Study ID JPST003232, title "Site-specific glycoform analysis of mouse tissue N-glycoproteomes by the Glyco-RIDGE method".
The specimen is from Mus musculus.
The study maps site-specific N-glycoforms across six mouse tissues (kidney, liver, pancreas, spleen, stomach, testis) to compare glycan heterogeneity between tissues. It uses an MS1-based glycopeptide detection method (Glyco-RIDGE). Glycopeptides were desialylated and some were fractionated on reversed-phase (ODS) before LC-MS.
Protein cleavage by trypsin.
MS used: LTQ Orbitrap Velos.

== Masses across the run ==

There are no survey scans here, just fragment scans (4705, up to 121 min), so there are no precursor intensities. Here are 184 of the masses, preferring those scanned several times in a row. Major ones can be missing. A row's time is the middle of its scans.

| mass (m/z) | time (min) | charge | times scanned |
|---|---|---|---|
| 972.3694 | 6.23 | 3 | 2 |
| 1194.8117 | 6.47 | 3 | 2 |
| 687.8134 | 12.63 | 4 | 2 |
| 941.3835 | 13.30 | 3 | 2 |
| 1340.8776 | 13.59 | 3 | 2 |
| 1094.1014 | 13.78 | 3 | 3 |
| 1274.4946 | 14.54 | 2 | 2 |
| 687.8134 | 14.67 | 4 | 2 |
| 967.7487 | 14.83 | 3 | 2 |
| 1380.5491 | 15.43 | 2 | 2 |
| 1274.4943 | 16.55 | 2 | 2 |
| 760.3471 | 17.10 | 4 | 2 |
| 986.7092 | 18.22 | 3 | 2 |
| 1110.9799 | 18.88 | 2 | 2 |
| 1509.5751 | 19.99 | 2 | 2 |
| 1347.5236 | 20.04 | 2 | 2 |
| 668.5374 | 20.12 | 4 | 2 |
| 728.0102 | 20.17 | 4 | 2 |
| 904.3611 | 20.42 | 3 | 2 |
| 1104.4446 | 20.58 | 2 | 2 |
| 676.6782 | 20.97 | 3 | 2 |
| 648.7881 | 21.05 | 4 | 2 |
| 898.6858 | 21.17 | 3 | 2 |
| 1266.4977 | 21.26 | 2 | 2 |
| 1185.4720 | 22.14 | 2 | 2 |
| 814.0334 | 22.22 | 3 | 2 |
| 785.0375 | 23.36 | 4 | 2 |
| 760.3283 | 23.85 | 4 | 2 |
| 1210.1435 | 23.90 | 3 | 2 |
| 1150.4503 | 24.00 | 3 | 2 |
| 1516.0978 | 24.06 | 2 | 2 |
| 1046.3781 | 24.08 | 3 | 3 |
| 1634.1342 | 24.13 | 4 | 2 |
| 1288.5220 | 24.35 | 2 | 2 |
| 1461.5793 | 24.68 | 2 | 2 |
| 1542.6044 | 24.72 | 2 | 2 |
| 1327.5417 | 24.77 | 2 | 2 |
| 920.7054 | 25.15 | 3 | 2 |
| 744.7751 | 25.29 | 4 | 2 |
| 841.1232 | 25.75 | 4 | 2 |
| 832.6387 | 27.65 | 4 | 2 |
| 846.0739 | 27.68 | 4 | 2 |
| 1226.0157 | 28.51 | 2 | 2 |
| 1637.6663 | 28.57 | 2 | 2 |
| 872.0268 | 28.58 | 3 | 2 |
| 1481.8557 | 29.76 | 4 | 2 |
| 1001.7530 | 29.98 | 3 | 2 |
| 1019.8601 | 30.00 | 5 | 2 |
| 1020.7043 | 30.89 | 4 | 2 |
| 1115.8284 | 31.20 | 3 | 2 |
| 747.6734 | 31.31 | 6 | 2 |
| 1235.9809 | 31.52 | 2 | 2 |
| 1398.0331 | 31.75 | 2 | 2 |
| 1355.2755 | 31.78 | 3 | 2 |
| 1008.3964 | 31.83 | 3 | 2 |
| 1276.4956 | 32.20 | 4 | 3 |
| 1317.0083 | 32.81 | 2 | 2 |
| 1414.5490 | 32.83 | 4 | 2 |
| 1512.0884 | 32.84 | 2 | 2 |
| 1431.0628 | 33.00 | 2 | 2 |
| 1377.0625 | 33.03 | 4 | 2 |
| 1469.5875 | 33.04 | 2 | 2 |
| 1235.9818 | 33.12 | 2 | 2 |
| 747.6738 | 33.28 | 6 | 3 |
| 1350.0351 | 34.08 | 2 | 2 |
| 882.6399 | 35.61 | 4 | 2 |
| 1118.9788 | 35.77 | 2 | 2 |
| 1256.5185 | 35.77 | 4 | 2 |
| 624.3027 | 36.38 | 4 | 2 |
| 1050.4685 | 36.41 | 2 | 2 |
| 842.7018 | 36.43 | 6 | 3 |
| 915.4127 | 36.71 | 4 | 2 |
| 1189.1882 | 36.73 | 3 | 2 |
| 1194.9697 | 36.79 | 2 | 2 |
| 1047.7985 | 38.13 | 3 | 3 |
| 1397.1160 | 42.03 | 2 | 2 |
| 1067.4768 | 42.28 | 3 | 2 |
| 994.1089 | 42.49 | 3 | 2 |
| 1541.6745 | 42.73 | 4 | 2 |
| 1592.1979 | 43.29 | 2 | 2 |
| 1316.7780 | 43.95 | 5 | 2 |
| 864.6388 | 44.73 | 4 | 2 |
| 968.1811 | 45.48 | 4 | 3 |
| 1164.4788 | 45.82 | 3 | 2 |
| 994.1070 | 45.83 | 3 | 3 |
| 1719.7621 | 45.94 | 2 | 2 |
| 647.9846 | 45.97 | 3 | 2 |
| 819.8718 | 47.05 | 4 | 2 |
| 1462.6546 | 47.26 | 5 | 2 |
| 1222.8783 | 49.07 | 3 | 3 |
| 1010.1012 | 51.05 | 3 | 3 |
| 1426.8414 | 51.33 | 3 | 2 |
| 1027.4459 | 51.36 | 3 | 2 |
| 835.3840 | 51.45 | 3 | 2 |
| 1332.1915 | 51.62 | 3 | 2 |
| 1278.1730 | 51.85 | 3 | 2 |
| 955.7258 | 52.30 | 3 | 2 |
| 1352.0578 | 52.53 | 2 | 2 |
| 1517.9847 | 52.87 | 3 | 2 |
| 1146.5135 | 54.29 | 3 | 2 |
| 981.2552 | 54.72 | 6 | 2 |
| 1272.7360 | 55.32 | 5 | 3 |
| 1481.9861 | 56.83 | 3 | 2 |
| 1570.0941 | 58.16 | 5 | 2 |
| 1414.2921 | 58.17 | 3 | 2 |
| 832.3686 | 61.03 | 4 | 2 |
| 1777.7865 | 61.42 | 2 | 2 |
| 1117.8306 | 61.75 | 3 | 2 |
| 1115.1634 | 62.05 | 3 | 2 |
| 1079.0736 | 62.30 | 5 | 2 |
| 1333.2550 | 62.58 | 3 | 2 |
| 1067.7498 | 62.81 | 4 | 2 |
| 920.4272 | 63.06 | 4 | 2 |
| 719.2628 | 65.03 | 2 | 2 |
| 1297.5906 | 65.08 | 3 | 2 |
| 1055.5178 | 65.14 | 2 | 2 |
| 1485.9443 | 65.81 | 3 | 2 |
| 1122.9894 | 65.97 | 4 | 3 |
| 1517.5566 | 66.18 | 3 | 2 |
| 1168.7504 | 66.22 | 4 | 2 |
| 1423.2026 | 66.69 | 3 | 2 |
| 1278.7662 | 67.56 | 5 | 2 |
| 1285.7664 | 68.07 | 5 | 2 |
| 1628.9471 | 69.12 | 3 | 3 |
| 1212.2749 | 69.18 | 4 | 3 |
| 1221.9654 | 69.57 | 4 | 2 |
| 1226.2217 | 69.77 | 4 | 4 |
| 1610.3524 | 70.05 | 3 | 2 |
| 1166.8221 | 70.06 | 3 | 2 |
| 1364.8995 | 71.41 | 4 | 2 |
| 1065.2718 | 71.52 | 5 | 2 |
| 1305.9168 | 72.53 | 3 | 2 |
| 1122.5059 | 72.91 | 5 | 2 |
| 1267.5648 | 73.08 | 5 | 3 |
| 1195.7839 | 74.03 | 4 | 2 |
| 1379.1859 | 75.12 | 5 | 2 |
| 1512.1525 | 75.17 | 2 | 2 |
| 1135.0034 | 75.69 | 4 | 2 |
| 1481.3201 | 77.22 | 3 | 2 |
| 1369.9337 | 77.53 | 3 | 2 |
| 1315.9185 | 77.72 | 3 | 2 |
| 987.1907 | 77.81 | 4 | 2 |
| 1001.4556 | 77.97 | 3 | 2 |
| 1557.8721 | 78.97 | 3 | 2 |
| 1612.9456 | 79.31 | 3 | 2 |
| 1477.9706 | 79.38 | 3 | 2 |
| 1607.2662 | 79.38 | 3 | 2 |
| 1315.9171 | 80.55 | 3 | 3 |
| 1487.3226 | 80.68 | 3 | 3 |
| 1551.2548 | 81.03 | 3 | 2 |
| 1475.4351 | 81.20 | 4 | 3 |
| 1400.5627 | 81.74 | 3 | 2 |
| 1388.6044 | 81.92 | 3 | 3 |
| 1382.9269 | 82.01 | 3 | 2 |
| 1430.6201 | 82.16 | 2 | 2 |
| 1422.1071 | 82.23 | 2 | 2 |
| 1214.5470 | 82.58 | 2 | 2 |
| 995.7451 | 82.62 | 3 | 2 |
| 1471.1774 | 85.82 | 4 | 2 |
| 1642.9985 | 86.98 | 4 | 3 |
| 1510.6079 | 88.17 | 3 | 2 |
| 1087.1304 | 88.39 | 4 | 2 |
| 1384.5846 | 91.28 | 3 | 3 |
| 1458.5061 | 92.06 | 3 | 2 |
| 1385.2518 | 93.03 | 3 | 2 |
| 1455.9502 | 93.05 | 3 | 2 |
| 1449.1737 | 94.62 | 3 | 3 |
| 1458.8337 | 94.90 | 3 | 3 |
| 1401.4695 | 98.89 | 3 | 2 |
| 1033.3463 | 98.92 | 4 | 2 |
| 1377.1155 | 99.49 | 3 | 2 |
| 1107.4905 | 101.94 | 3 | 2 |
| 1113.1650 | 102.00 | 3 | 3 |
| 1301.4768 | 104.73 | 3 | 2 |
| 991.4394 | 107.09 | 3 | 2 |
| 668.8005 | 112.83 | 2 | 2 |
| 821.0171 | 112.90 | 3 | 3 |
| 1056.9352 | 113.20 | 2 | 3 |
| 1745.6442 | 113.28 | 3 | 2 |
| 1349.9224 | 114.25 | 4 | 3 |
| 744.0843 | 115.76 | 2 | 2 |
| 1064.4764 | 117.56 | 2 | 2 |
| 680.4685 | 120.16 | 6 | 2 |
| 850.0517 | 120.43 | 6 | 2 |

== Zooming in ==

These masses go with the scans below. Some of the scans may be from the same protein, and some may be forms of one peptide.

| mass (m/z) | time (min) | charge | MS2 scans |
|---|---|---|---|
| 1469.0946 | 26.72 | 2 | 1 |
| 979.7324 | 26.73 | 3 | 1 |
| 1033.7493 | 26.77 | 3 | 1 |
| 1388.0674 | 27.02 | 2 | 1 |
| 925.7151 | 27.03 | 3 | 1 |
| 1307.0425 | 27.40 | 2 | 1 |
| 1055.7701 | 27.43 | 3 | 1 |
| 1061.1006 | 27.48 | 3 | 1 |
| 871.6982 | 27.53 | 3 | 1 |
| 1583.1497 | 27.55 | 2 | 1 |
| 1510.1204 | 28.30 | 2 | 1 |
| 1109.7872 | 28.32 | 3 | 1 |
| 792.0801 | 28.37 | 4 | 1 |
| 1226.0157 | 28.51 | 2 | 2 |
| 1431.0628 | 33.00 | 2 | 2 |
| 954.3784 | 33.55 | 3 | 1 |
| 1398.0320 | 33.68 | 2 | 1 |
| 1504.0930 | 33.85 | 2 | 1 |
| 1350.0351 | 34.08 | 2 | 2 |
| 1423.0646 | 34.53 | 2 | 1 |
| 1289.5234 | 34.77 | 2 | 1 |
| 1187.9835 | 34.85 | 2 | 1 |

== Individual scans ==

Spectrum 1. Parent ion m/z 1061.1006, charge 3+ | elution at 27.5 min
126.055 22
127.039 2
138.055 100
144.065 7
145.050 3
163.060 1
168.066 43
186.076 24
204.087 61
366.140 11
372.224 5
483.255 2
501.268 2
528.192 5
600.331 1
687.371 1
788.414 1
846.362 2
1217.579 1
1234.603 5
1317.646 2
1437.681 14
Interpretation: FANNTSVEPQK + an N-glycan of composition HexNAc4Hex7 (+1946.687 Da) (site open)
How sure: 90%
Assignments: {"oxonium HexNAc fragment": 138.055, "oxonium HexNAc fragment": 144.065, "oxonium HexNAc-2H2O": 168.066, "oxonium HexNAc-H2O": 186.076, "oxonium HexNAc": 204.087, "oxonium HexHexNAc": 366.140, "y3": 372.224, "y4-H2O": 483.255, "y4": 501.268, "oxonium Hex2HexNAc": 528.192, "y5": 600.331, "y6": 687.371, "y7": 788.414, "b8-NH3": 846.362, "Y0": 1234.603, "Y1": 1437.681}

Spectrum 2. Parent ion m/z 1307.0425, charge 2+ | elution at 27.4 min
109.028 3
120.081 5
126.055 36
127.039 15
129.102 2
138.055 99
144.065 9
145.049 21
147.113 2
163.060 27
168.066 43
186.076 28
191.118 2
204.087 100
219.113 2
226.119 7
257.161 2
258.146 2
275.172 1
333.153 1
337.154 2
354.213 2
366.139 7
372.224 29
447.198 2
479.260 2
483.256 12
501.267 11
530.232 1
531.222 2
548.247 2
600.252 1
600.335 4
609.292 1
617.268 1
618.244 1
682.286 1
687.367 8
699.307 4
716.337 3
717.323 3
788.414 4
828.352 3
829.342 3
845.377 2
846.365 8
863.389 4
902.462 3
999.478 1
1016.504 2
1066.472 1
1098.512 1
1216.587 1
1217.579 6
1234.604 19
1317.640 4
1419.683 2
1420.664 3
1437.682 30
Interpretation: FANNTSVEPQK + an N-glycan of composition HexNAc2Hex6 (+1378.476 Da) (site open)
How sure: 90%
Assignments: {"Imm-F": 120.081, "y1-H2O": 129.102, "oxonium HexNAc fragment": 138.055, "oxonium HexNAc fragment": 144.065, "y1": 147.113, "oxonium HexNAc-2H2O": 168.066, "oxonium HexNAc-H2O": 186.076, "a2": 191.118, "oxonium HexNAc": 204.087, "b2": 219.113, "int. PQ": 226.119, "y2-H2O": 257.161, "y2-NH3": 258.146, "y2": 275.172, "b3": 333.153, "y3-H2O": 354.213, "oxonium HexHexNAc": 366.139, "y3": 372.224, "b4": 447.198, "y4-H2O": 483.256, "y4": 501.267, "b5-H2O": 530.232, "b5-NH3": 531.222, "b5": 548.247, "y5": 600.335, "b6-H2O": 617.268, "y6": 687.367, "b7-H2O": 716.337, "b7-NH3": 717.323, "y7": 788.414, "b8-H2O": 845.377, "b8-NH3": 846.365, "b8": 863.389, "y8": 902.462, "y9-NH3": 999.478, "y9": 1016.504, "Y0": 1234.604, "Y1": 1437.682}

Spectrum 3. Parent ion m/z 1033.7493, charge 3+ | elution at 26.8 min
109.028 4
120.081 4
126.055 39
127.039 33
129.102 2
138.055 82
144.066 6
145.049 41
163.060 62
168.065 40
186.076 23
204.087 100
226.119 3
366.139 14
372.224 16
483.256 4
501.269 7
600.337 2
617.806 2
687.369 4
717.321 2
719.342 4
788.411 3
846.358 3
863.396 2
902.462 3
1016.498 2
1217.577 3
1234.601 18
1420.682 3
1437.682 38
Interpretation: FANNTSVEPQK with an N-glycan of composition HexNAc2Hex9 (+1864.634 Da) (unlocalised)
How sure: 90%
Assignments: {"Imm-F": 120.081, "y1-H2O": 129.102, "oxonium HexNAc fragment": 138.055, "oxonium HexNAc fragment": 144.066, "oxonium HexNAc-2H2O": 168.065, "oxonium HexNAc-H2O": 186.076, "oxonium HexNAc": 204.087, "int. PQ": 226.119, "oxonium HexHexNAc": 366.139, "y3": 372.224, "y4-H2O": 483.256, "y4": 501.269, "y5": 600.337, "Y0^2": 617.806, "y6": 687.369, "b7-NH3": 717.321, "Y1^2": 719.342, "y7": 788.411, "b8-NH3": 846.358, "b8": 863.396, "y8": 902.462, "y9": 1016.498, "Y0": 1234.601, "Y1": 1437.682}

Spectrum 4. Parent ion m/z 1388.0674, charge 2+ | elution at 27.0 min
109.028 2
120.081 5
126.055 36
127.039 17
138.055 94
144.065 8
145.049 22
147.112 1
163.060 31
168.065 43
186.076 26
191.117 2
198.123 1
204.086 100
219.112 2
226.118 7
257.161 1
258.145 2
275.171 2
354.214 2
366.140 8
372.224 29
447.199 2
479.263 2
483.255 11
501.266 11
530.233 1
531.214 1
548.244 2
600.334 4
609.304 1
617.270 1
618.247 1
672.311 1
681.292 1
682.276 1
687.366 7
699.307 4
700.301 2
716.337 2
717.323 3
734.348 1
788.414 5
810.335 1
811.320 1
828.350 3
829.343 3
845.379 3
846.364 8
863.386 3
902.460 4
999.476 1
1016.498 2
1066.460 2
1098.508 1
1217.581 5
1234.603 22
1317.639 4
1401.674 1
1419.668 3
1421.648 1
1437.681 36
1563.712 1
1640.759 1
Interpretation: FANNTSVEPQK and an N-glycan of composition HexNAc2Hex7 (+1540.529 Da), position not fixed by the fragments
How sure: 90%
Assignments: {"Imm-F": 120.081, "oxonium HexNAc fragment": 138.055, "oxonium HexNAc fragment": 144.065, "y1": 147.112, "oxonium HexNAc-2H2O": 168.065, "oxonium HexNAc-H2O": 186.076, "a2": 191.117, "int. PQ-CO": 198.123, "oxonium HexNAc": 204.086, "b2": 219.112, "int. PQ": 226.118, "y2-H2O": 257.161, "y2-NH3": 258.145, "y2": 275.171, "y3-H2O": 354.214, "oxonium HexHexNAc": 366.140, "y3": 372.224, "b4": 447.199, "y4-H2O": 483.255, "y4": 501.266, "b5-H2O": 530.233, "b5-NH3": 531.214, "b5": 548.244, "y5": 600.334, "b6-H2O": 617.270, "b6-NH3": 618.247, "y6": 687.366, "b7-H2O": 716.337, "b7-NH3": 717.323, "b7": 734.348, "y7": 788.414, "b8-H2O": 845.379, "b8-NH3": 846.364, "b8": 863.386, "y8": 902.460, "y9-NH3": 999.476, "y9": 1016.498, "Y0": 1234.603, "Y1": 1437.681, "Y2": 1640.759}

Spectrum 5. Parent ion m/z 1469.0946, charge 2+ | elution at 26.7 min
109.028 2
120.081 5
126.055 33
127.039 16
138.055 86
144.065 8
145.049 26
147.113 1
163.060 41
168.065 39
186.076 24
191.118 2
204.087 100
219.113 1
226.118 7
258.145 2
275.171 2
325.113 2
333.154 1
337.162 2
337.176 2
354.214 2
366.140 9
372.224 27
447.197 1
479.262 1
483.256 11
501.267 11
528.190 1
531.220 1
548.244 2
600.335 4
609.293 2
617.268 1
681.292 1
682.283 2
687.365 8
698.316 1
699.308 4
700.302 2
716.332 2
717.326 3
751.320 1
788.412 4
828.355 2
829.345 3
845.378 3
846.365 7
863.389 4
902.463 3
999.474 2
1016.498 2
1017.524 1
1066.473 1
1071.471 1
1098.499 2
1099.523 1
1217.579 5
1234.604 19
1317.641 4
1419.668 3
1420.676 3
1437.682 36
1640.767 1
Interpretation: FANNTSVEPQK and an N-glycan of composition HexNAc2Hex8 (+1702.581 Da), position not fixed by the fragments
How sure: 90%
Assignments: {"Imm-F": 120.081, "oxonium HexNAc fragment": 138.055, "oxonium HexNAc fragment": 144.065, "y1": 147.113, "oxonium HexNAc-2H2O": 168.065, "oxonium HexNAc-H2O": 186.076, "a2": 191.118, "oxonium HexNAc": 204.087, "b2": 219.113, "int. PQ": 226.118, "y2-NH3": 258.145, "y2": 275.171, "b3": 333.154, "y3-H2O": 354.214, "oxonium HexHexNAc": 366.140, "y3": 372.224, "b4": 447.197, "y4-H2O": 483.256, "y4": 501.267, "oxonium Hex2HexNAc": 528.190, "b5-NH3": 531.220, "b5": 548.244, "y5": 600.335, "b6-H2O": 617.268, "y6": 687.365, "b7-H2O": 716.332, "b7-NH3": 717.326, "y7": 788.412, "b8-H2O": 845.378, "b8-NH3": 846.365, "b8": 863.389, "y8": 902.463, "y9-NH3": 999.474, "y9": 1016.498, "b10-NH3": 1071.471, "Y0": 1234.604, "Y1": 1437.682, "Y2": 1640.767}

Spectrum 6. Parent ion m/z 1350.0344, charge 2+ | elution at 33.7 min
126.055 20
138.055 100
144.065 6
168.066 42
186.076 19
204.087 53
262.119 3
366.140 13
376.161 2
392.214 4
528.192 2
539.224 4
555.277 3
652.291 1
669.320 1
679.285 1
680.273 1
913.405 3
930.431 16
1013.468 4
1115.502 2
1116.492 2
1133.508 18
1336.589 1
Interpretation: NFNYSASK plus an N-glycan near 1769 Da; its composition is open
How sure: 90%
Assignments: {"oxonium HexNAc fragment": 138.055, "oxonium HexNAc fragment": 144.065, "oxonium HexNAc-2H2O": 168.066, "oxonium HexNAc-H2O": 186.076, "oxonium HexNAc": 204.087, "b2": 262.119, "oxonium HexHexNAc": 366.140, "b3": 376.161, "y4": 392.214, "oxonium Hex2HexNAc": 528.192, "b4": 539.224, "y5": 555.277, "y6-NH3": 652.291, "y6": 669.320, "b6-H2O": 679.285, "b6-NH3": 680.273, "Y0": 930.431, "Y1": 1133.508, "Y2": 1336.589}

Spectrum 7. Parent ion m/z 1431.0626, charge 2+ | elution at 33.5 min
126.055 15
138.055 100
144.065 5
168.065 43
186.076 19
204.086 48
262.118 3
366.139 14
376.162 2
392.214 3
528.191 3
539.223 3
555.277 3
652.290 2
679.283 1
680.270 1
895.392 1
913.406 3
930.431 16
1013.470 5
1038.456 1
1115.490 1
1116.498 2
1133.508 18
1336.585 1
Interpretation: NFNYSASK with an N-glycan of about 1931 Da, composition not settled
How sure: 90%
Assignments: {"oxonium HexNAc fragment": 138.055, "oxonium HexNAc fragment": 144.065, "oxonium HexNAc-2H2O": 168.065, "oxonium HexNAc-H2O": 186.076, "oxonium HexNAc": 204.086, "b2": 262.118, "oxonium HexHexNAc": 366.139, "b3": 376.162, "y4": 392.214, "oxonium Hex2HexNAc": 528.191, "b4": 539.223, "y5": 555.277, "y6-NH3": 652.290, "b6-H2O": 679.283, "b6-NH3": 680.270, "Y0": 930.431, "Y1": 1133.508, "Y2": 1336.585}

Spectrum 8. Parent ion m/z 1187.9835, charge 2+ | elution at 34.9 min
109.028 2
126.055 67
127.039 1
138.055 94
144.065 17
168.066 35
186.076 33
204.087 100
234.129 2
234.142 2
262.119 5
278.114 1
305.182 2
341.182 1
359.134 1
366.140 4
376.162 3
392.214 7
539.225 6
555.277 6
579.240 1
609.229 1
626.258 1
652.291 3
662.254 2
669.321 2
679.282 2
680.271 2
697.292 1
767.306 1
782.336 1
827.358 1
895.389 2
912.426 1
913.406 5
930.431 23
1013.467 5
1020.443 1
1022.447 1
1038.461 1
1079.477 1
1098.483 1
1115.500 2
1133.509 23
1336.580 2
Interpretation: NFNYSASK carrying about 1445 Da of N-glycan of unsettled composition
How sure: 90%
Assignments: {"oxonium HexNAc fragment": 138.055, "oxonium HexNAc fragment": 144.065, "oxonium HexNAc-2H2O": 168.066, "oxonium HexNAc-H2O": 186.076, "oxonium HexNAc": 204.087, "y2": 234.142, "b2": 262.119, "int. NY": 278.114, "y3": 305.182, "b3-NH3": 359.134, "oxonium HexHexNAc": 366.140, "b3": 376.162, "y4": 392.214, "b4": 539.225, "y5": 555.277, "b5-NH3": 609.229, "b5": 626.258, "y6-NH3": 652.291, "y6": 669.321, "b6-H2O": 679.282, "b6-NH3": 680.271, "b6": 697.292, "b7-NH3": 767.306, "Y0": 930.431, "Y1": 1133.509, "Y2": 1336.580}

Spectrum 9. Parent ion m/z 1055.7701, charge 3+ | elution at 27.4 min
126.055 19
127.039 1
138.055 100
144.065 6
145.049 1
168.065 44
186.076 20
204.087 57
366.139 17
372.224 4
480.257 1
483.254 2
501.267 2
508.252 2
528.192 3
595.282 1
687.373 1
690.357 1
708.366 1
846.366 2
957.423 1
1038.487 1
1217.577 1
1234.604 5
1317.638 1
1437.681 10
Interpretation: FANNTSVEPQK with an N-glycan of about 1931 Da, composition not settled
How sure: 90%
Assignments: {"oxonium HexNAc fragment": 138.055, "oxonium HexNAc fragment": 144.065, "oxonium HexNAc-2H2O": 168.065, "oxonium HexNAc-H2O": 186.076, "oxonium HexNAc": 204.087, "oxonium HexHexNAc": 366.139, "y3": 372.224, "y4-H2O": 483.254, "y4": 501.267, "oxonium Hex2HexNAc": 528.192, "y6": 687.373, "b8-NH3": 846.366, "Y0": 1234.604, "Y1": 1437.681}

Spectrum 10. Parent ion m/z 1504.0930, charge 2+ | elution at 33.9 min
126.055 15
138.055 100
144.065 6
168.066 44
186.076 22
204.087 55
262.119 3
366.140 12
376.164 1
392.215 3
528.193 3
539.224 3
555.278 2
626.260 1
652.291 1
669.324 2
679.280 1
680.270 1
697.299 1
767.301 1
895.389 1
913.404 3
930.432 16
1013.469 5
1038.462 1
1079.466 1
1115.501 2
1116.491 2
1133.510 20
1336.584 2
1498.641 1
Interpretation: NFNYSASK carrying about 2077 Da of N-glycan of unsettled composition
How sure: 90%
Assignments: {"oxonium HexNAc fragment": 138.055, "oxonium HexNAc fragment": 144.065, "oxonium HexNAc-2H2O": 168.066, "oxonium HexNAc-H2O": 186.076, "oxonium HexNAc": 204.087, "b2": 262.119, "oxonium HexHexNAc": 366.140, "b3": 376.164, "y4": 392.215, "oxonium Hex2HexNAc": 528.193, "b4": 539.224, "y5": 555.278, "b5": 626.260, "y6-NH3": 652.291, "y6": 669.324, "b6-H2O": 679.280, "b6-NH3": 680.270, "b6": 697.299, "b7-NH3": 767.301, "Y0": 930.432, "Y1": 1133.510, "Y2": 1336.584, "Y3": 1498.641}

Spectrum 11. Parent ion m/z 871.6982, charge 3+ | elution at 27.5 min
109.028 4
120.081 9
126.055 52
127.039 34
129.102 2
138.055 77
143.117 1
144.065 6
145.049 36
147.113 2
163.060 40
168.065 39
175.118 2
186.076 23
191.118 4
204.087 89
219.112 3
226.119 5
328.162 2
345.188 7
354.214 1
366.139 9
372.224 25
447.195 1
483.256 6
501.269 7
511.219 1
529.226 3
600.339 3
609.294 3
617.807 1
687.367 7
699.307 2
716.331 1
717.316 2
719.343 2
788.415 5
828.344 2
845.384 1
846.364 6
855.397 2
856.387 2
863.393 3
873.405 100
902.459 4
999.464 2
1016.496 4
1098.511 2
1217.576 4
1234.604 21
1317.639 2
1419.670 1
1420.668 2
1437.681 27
Interpretation: FANNTSVEPQK and an N-glycan of composition HexNAc2Hex6 (+1378.476 Da), position not fixed by the fragments
How sure: 90%
Assignments: {"Imm-F": 120.081, "y1-H2O": 129.102, "oxonium HexNAc fragment": 138.055, "oxonium HexNAc fragment": 144.065, "y1": 147.113, "oxonium HexNAc-2H2O": 168.065, "oxonium HexNAc-H2O": 186.076, "a2": 191.118, "oxonium HexNAc": 204.087, "b2": 219.112, "int. PQ": 226.119, "y3-H2O": 354.214, "oxonium HexHexNAc": 366.139, "y3": 372.224, "b4": 447.195, "y4-H2O": 483.256, "y4": 501.269, "y5": 600.339, "Y0^2": 617.807, "y6": 687.367, "b7-H2O": 716.331, "b7-NH3": 717.316, "Y1^2": 719.343, "y7": 788.415, "b8-H2O": 845.384, "b8-NH3": 846.364, "b8": 863.393, "y8": 902.459, "y9-NH3": 999.464, "y9": 1016.496, "Y0": 1234.604, "Y1": 1437.681}

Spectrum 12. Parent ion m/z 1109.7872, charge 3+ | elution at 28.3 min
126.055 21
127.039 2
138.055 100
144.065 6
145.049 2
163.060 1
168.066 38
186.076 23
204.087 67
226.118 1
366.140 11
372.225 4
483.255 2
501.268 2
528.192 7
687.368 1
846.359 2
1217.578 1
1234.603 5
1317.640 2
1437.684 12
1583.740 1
Interpretation: FANNTSVEPQK and an N-glycan of composition HexNAc4Hex7Fuc1 (+2092.745 Da), position not fixed by the fragments
How sure: 90%
Assignments: {"oxonium HexNAc fragment": 138.055, "oxonium HexNAc fragment": 144.065, "oxonium HexNAc-2H2O": 168.066, "oxonium HexNAc-H2O": 186.076, "oxonium HexNAc": 204.087, "int. PQ": 226.118, "oxonium HexHexNAc": 366.140, "y3": 372.225, "y4-H2O": 483.255, "y4": 501.268, "oxonium Hex2HexNAc": 528.192, "y6": 687.368, "b8-NH3": 846.359, "Y0": 1234.603, "Y1": 1437.684, "Y1+Fuc": 1583.740}

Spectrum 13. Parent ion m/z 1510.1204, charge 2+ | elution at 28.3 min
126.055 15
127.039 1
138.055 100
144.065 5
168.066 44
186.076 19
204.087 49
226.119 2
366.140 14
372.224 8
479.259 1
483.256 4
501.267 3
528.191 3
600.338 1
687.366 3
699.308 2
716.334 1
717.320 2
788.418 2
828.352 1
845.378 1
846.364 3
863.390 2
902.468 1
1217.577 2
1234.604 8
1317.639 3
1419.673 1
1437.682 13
Interpretation: FANNTSVEPQK plus an N-glycan of composition HexNAc4Hex6 (+1784.634 Da), site not determined
How sure: 90%
Assignments: {"oxonium HexNAc fragment": 138.055, "oxonium HexNAc fragment": 144.065, "oxonium HexNAc-2H2O": 168.066, "oxonium HexNAc-H2O": 186.076, "oxonium HexNAc": 204.087, "int. PQ": 226.119, "oxonium HexHexNAc": 366.140, "y3": 372.224, "y4-H2O": 483.256, "y4": 501.267, "oxonium Hex2HexNAc": 528.191, "y5": 600.338, "y6": 687.366, "b7-H2O": 716.334, "b7-NH3": 717.320, "y7": 788.418, "b8-H2O": 845.378, "b8-NH3": 846.364, "b8": 863.390, "y8": 902.468, "Y0": 1234.604, "Y1": 1437.682}

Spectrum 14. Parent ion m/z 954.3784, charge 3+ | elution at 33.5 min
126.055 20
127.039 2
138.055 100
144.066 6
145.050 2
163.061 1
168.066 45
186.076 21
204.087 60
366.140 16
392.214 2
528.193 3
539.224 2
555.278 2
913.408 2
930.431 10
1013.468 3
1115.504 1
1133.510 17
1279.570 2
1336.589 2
Interpretation: NFN(HexNAc4Hex6Fuc1)YSASK
How sure: 90%
Assignments: {"oxonium HexNAc fragment": 138.055, "oxonium HexNAc fragment": 144.066, "oxonium HexNAc-2H2O": 168.066, "oxonium HexNAc-H2O": 186.076, "oxonium HexNAc": 204.087, "oxonium HexHexNAc": 366.140, "y4": 392.214, "oxonium Hex2HexNAc": 528.193, "b4": 539.224, "y5": 555.278, "Y0": 930.431, "Y1": 1133.510, "Y1+Fuc": 1279.570, "Y2": 1336.589}

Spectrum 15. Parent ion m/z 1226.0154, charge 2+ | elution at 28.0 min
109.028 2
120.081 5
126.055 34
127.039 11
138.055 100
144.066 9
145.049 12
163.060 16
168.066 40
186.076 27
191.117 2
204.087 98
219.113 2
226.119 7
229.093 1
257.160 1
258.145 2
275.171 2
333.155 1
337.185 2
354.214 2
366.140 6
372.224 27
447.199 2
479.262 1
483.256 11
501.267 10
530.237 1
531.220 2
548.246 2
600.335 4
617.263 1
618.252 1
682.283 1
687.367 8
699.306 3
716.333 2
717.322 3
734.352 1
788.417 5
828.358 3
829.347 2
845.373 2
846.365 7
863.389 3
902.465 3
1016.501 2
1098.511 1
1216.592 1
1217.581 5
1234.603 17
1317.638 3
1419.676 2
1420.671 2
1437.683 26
Interpretation: FANNTSVEPQK and an N-glycan of composition HexNAc2Hex5 (+1216.423 Da), position not fixed by the fragments
How sure: 90%
Assignments: {"Imm-F": 120.081, "oxonium HexNAc fragment": 138.055, "oxonium HexNAc fragment": 144.066, "oxonium HexNAc-2H2O": 168.066, "oxonium HexNAc-H2O": 186.076, "a2": 191.117, "oxonium HexNAc": 204.087, "b2": 219.113, "int. PQ": 226.119, "int. NN": 229.093, "y2-H2O": 257.160, "y2-NH3": 258.145, "y2": 275.171, "b3": 333.155, "y3-H2O": 354.214, "oxonium HexHexNAc": 366.140, "y3": 372.224, "b4": 447.199, "y4-H2O": 483.256, "y4": 501.267, "b5-H2O": 530.237, "b5-NH3": 531.220, "b5": 548.246, "y5": 600.335, "b6-H2O": 617.263, "b6-NH3": 618.252, "y6": 687.367, "b7-H2O": 716.333, "b7-NH3": 717.322, "b7": 734.352, "y7": 788.417, "b8-H2O": 845.373, "b8-NH3": 846.365, "b8": 863.389, "y8": 902.465, "y9": 1016.501, "Y0": 1234.603, "Y1": 1437.683}

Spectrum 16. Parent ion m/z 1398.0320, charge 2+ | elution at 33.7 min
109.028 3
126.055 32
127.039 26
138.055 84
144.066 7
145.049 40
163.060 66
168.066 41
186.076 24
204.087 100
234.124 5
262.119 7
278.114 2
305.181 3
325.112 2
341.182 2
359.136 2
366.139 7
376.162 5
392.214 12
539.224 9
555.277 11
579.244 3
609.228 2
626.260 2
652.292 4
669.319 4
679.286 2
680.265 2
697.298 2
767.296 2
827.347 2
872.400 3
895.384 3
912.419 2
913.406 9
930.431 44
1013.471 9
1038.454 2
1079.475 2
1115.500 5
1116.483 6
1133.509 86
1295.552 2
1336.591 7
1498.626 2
Interpretation: NFN(HexNAc2Hex9)YSASK
How sure: 90%
Assignments: {"oxonium HexNAc fragment": 138.055, "oxonium HexNAc fragment": 144.066, "oxonium HexNAc-2H2O": 168.066, "oxonium HexNAc-H2O": 186.076, "oxonium HexNAc": 204.087, "a2": 234.124, "b2": 262.119, "int. NY": 278.114, "y3": 305.181, "b3-NH3": 359.136, "oxonium HexHexNAc": 366.139, "b3": 376.162, "y4": 392.214, "b4": 539.224, "y5": 555.277, "b5-NH3": 609.228, "b5": 626.260, "y6-NH3": 652.292, "y6": 669.319, "b6-H2O": 679.286, "b6-NH3": 680.265, "b6": 697.298, "b7-NH3": 767.296, "Y0": 930.431, "Y1": 1133.509, "Y2": 1336.591, "Y3": 1498.626}

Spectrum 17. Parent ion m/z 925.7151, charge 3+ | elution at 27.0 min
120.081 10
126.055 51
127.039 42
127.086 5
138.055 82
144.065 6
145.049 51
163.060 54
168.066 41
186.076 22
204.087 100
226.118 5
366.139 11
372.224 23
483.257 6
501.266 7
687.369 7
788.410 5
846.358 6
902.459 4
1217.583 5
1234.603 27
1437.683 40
Interpretation: FANNTSVEPQK and an N-glycan of composition HexNAc2Hex7 (+1540.529 Da), position not fixed by the fragments
How sure: 90%
Assignments: {"Imm-F": 120.081, "oxonium HexNAc fragment": 138.055, "oxonium HexNAc fragment": 144.065, "oxonium HexNAc-2H2O": 168.066, "oxonium HexNAc-H2O": 186.076, "oxonium HexNAc": 204.087, "int. PQ": 226.118, "oxonium HexHexNAc": 366.139, "y3": 372.224, "y4-H2O": 483.257, "y4": 501.266, "y6": 687.369, "y7": 788.410, "b8-NH3": 846.358, "y8": 902.459, "Y0": 1234.603, "Y1": 1437.683}

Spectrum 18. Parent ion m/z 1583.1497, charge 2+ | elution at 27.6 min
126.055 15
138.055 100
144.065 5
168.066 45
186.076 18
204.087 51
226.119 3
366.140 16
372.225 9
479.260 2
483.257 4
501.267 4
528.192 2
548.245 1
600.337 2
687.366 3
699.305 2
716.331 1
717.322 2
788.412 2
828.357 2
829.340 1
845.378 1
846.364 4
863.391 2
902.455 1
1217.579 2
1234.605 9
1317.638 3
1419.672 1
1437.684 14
Interpretation: FANNTSVEPQK with an N-glycan of about 1931 Da, composition not settled
How sure: 90%
Assignments: {"oxonium HexNAc fragment": 138.055, "oxonium HexNAc fragment": 144.065, "oxonium HexNAc-2H2O": 168.066, "oxonium HexNAc-H2O": 186.076, "oxonium HexNAc": 204.087, "int. PQ": 226.119, "oxonium HexHexNAc": 366.140, "y3": 372.225, "y4-H2O": 483.257, "y4": 501.267, "oxonium Hex2HexNAc": 528.192, "b5": 548.245, "y5": 600.337, "y6": 687.366, "b7-H2O": 716.331, "b7-NH3": 717.322, "y7": 788.412, "b8-H2O": 845.378, "b8-NH3": 846.364, "b8": 863.391, "y8": 902.455, "Y0": 1234.605, "Y1": 1437.684}

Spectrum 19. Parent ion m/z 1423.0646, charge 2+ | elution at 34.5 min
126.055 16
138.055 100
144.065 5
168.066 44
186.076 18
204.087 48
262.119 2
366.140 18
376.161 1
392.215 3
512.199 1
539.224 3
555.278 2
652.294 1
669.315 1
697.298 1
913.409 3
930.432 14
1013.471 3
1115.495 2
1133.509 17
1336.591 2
Interpretation: NFNYSASK plus an N-glycan near 1915 Da; its composition is open
How sure: 90%
Assignments: {"oxonium HexNAc fragment": 138.055, "oxonium HexNAc fragment": 144.065, "oxonium HexNAc-2H2O": 168.066, "oxonium HexNAc-H2O": 186.076, "oxonium HexNAc": 204.087, "b2": 262.119, "oxonium HexHexNAc": 366.140, "b3": 376.161, "y4": 392.215, "oxonium HexHexNAcFuc": 512.199, "b4": 539.224, "y5": 555.278, "y6-NH3": 652.294, "y6": 669.315, "b6": 697.298, "Y0": 930.432, "Y1": 1133.509, "Y2": 1336.591}

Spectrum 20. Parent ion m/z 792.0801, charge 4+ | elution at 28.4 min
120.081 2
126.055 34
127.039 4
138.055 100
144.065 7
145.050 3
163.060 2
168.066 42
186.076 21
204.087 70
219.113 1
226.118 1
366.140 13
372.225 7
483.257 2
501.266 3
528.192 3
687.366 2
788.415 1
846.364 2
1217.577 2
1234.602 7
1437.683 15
Interpretation: FANNTSVEPQK carrying about 1931 Da of N-glycan of unsettled composition
How sure: 90%
Assignments: {"Imm-F": 120.081, "oxonium HexNAc fragment": 138.055, "oxonium HexNAc fragment": 144.065, "oxonium HexNAc-2H2O": 168.066, "oxonium HexNAc-H2O": 186.076, "oxonium HexNAc": 204.087, "b2": 219.113, "int. PQ": 226.118, "oxonium HexHexNAc": 366.140, "y3": 372.225, "y4-H2O": 483.257, "y4": 501.266, "oxonium Hex2HexNAc": 528.192, "y6": 687.366, "y7": 788.415, "b8-NH3": 846.364, "Y0": 1234.602, "Y1": 1437.683}

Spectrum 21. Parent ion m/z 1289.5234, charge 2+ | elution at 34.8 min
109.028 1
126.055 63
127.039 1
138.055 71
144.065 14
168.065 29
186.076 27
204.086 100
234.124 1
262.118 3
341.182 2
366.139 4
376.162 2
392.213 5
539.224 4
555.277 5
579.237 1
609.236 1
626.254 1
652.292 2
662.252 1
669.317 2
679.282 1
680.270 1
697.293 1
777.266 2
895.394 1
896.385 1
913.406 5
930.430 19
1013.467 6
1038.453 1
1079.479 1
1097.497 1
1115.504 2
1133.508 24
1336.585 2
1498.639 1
Interpretation: NFNYSASK plus an N-glycan near 1648 Da; its composition is open
How sure: 90%
Assignments: {"oxonium HexNAc fragment": 138.055, "oxonium HexNAc fragment": 144.065, "oxonium HexNAc-2H2O": 168.065, "oxonium HexNAc-H2O": 186.076, "oxonium HexNAc": 204.086, "a2": 234.124, "b2": 262.118, "oxonium HexHexNAc": 366.139, "b3": 376.162, "y4": 392.213, "b4": 539.224, "y5": 555.277, "b5": 626.254, "y6-NH3": 652.292, "y6": 669.317, "b6-H2O": 679.282, "b6-NH3": 680.270, "b6": 697.293, "Y0": 930.430, "Y1": 1133.508, "Y2": 1336.585, "Y3": 1498.639}

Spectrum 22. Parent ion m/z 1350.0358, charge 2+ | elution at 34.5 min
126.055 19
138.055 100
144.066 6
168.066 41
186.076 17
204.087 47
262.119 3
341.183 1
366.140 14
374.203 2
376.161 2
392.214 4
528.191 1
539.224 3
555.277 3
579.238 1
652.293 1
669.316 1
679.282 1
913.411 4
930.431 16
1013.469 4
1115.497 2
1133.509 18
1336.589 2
Interpretation: NFNYSASK with an N-glycan of about 1769 Da, composition not settled
How sure: 90%
Assignments: {"oxonium HexNAc fragment": 138.055, "oxonium HexNAc fragment": 144.066, "oxonium HexNAc-2H2O": 168.066, "oxonium HexNAc-H2O": 186.076, "oxonium HexNAc": 204.087, "b2": 262.119, "oxonium HexHexNAc": 366.140, "y4-H2O": 374.203, "b3": 376.161, "y4": 392.214, "oxonium Hex2HexNAc": 528.191, "b4": 539.224, "y5": 555.277, "y6-NH3": 652.293, "y6": 669.316, "b6-H2O": 679.282, "Y0": 930.431, "Y1": 1133.509, "Y2": 1336.589}

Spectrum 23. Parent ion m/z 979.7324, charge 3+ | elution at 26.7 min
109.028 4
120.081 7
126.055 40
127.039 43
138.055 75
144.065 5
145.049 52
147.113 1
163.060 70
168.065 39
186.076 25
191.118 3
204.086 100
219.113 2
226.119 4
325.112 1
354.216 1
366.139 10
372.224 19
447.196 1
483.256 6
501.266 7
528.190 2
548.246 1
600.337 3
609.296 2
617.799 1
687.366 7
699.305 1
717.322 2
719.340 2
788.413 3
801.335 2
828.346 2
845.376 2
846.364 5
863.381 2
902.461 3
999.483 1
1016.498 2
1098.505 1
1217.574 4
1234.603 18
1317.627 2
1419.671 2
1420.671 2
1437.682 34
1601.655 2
Interpretation: FANNTSVEPQK and an N-glycan of composition HexNAc2Hex8 (+1702.581 Da), position not fixed by the fragments
How sure: 90%
Assignments: {"Imm-F": 120.081, "oxonium HexNAc fragment": 138.055, "oxonium HexNAc fragment": 144.065, "y1": 147.113, "oxonium HexNAc-2H2O": 168.065, "oxonium HexNAc-H2O": 186.076, "a2": 191.118, "oxonium HexNAc": 204.086, "b2": 219.113, "int. PQ": 226.119, "oxonium HexHexNAc": 366.139, "y3": 372.224, "b4": 447.196, "y4-H2O": 483.256, "y4": 501.266, "oxonium Hex2HexNAc": 528.190, "b5": 548.246, "y5": 600.337, "y6": 687.366, "b7-NH3": 717.322, "Y1^2": 719.340, "y7": 788.413, "b8-H2O": 845.376, "b8-NH3": 846.364, "b8": 863.381, "y8": 902.461, "y9": 1016.498, "Y0": 1234.603, "Y1": 1437.682}

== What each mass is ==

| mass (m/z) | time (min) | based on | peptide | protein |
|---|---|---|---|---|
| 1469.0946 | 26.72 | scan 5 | FANNTSVEPQK plus an N-glycan of composition HexNAc2Hex8 (+1702.581 Da), site not determined | Pnliprp1 |
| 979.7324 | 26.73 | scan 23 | FANNTSVEPQK + an N-glycan of composition HexNAc2Hex8 (+1702.581 Da) (site open) | Pnliprp1 |
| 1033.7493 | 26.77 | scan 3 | FANNTSVEPQK plus an N-glycan of composition HexNAc2Hex9 (+1864.634 Da), site not determined | Pnliprp1 |
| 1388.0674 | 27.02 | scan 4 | FANNTSVEPQK with an N-glycan of composition HexNAc2Hex7 (+1540.529 Da) (unlocalised) | Pnliprp1 |
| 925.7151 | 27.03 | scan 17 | FANNTSVEPQK + an N-glycan of composition HexNAc2Hex7 (+1540.529 Da) (site open) | Pnliprp1 |
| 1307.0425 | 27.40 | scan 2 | FANNTSVEPQK, carrying an N-glycan of composition HexNAc2Hex6 (+1378.476 Da) at an undetermined site | Pnliprp1 |
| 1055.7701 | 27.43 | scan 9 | FANNTSVEPQK with an N-glycan of about 1931 Da, composition not settled | Pnliprp1 |
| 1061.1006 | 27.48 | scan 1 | FANNTSVEPQK and an N-glycan of composition HexNAc4Hex7 (+1946.687 Da), position not fixed by the fragments | Pnliprp1 |
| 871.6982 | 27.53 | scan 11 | FANNTSVEPQK + an N-glycan of composition HexNAc2Hex6 (+1378.476 Da) (site open) | Pnliprp1 |
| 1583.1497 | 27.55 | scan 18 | FANNTSVEPQK carrying about 1931 Da of N-glycan of unsettled composition | Pnliprp1 |
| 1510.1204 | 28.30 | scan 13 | FANNTSVEPQK and an N-glycan of composition HexNAc4Hex6 (+1784.634 Da), position not fixed by the fragments | Pnliprp1 |
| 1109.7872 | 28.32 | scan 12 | FANNTSVEPQK, carrying an N-glycan of composition HexNAc4Hex7Fuc1 (+2092.745 Da) at an undetermined site | Pnliprp1 |
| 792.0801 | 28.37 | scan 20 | FANNTSVEPQK carrying about 1931 Da of N-glycan of unsettled composition | Pnliprp1 |
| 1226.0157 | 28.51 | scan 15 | FANNTSVEPQK and an N-glycan of composition HexNAc2Hex5 (+1216.423 Da), position not fixed by the fragments | Pnliprp1 |
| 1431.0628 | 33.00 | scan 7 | NFNYSASK, glycosylated (about 1931 Da of glycan, composition uncertain) | Pnliprp1 |
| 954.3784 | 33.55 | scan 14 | NFN(HexNAc4Hex6Fuc1)YSASK | Pnliprp1 |
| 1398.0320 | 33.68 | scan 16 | NFN(HexNAc2Hex9)YSASK | Pnliprp1 |
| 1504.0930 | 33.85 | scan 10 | NFNYSASK carrying about 2077 Da of N-glycan of unsettled composition | Pnliprp1 |
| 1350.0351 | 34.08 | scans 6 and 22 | NFNYSASK, glycosylated (about 1769 Da of glycan, composition uncertain) | Pnliprp1 |
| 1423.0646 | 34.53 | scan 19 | NFNYSASK, glycosylated (about 1915 Da of glycan, composition uncertain) | Pnliprp1 |
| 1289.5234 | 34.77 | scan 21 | NFNYSASK carrying about 1648 Da of N-glycan of unsettled composition | Pnliprp1 |
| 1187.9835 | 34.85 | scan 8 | NFNYSASK carrying about 1445 Da of N-glycan of unsettled composition | Pnliprp1 |

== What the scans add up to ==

- Scans 1, 2, 3, 4, 5, 6, 7, 8, 9, 10, 11, 12, 13, 14, 15, 16, 17, 18, 19, 20, 21, 22 and 23: 2 peptides of Inactive pancreatic lipase-related protein 1 (Pnliprp1, Q5BKQ4). These scans cover residues 157-164 and 332-342 of its 473 residues.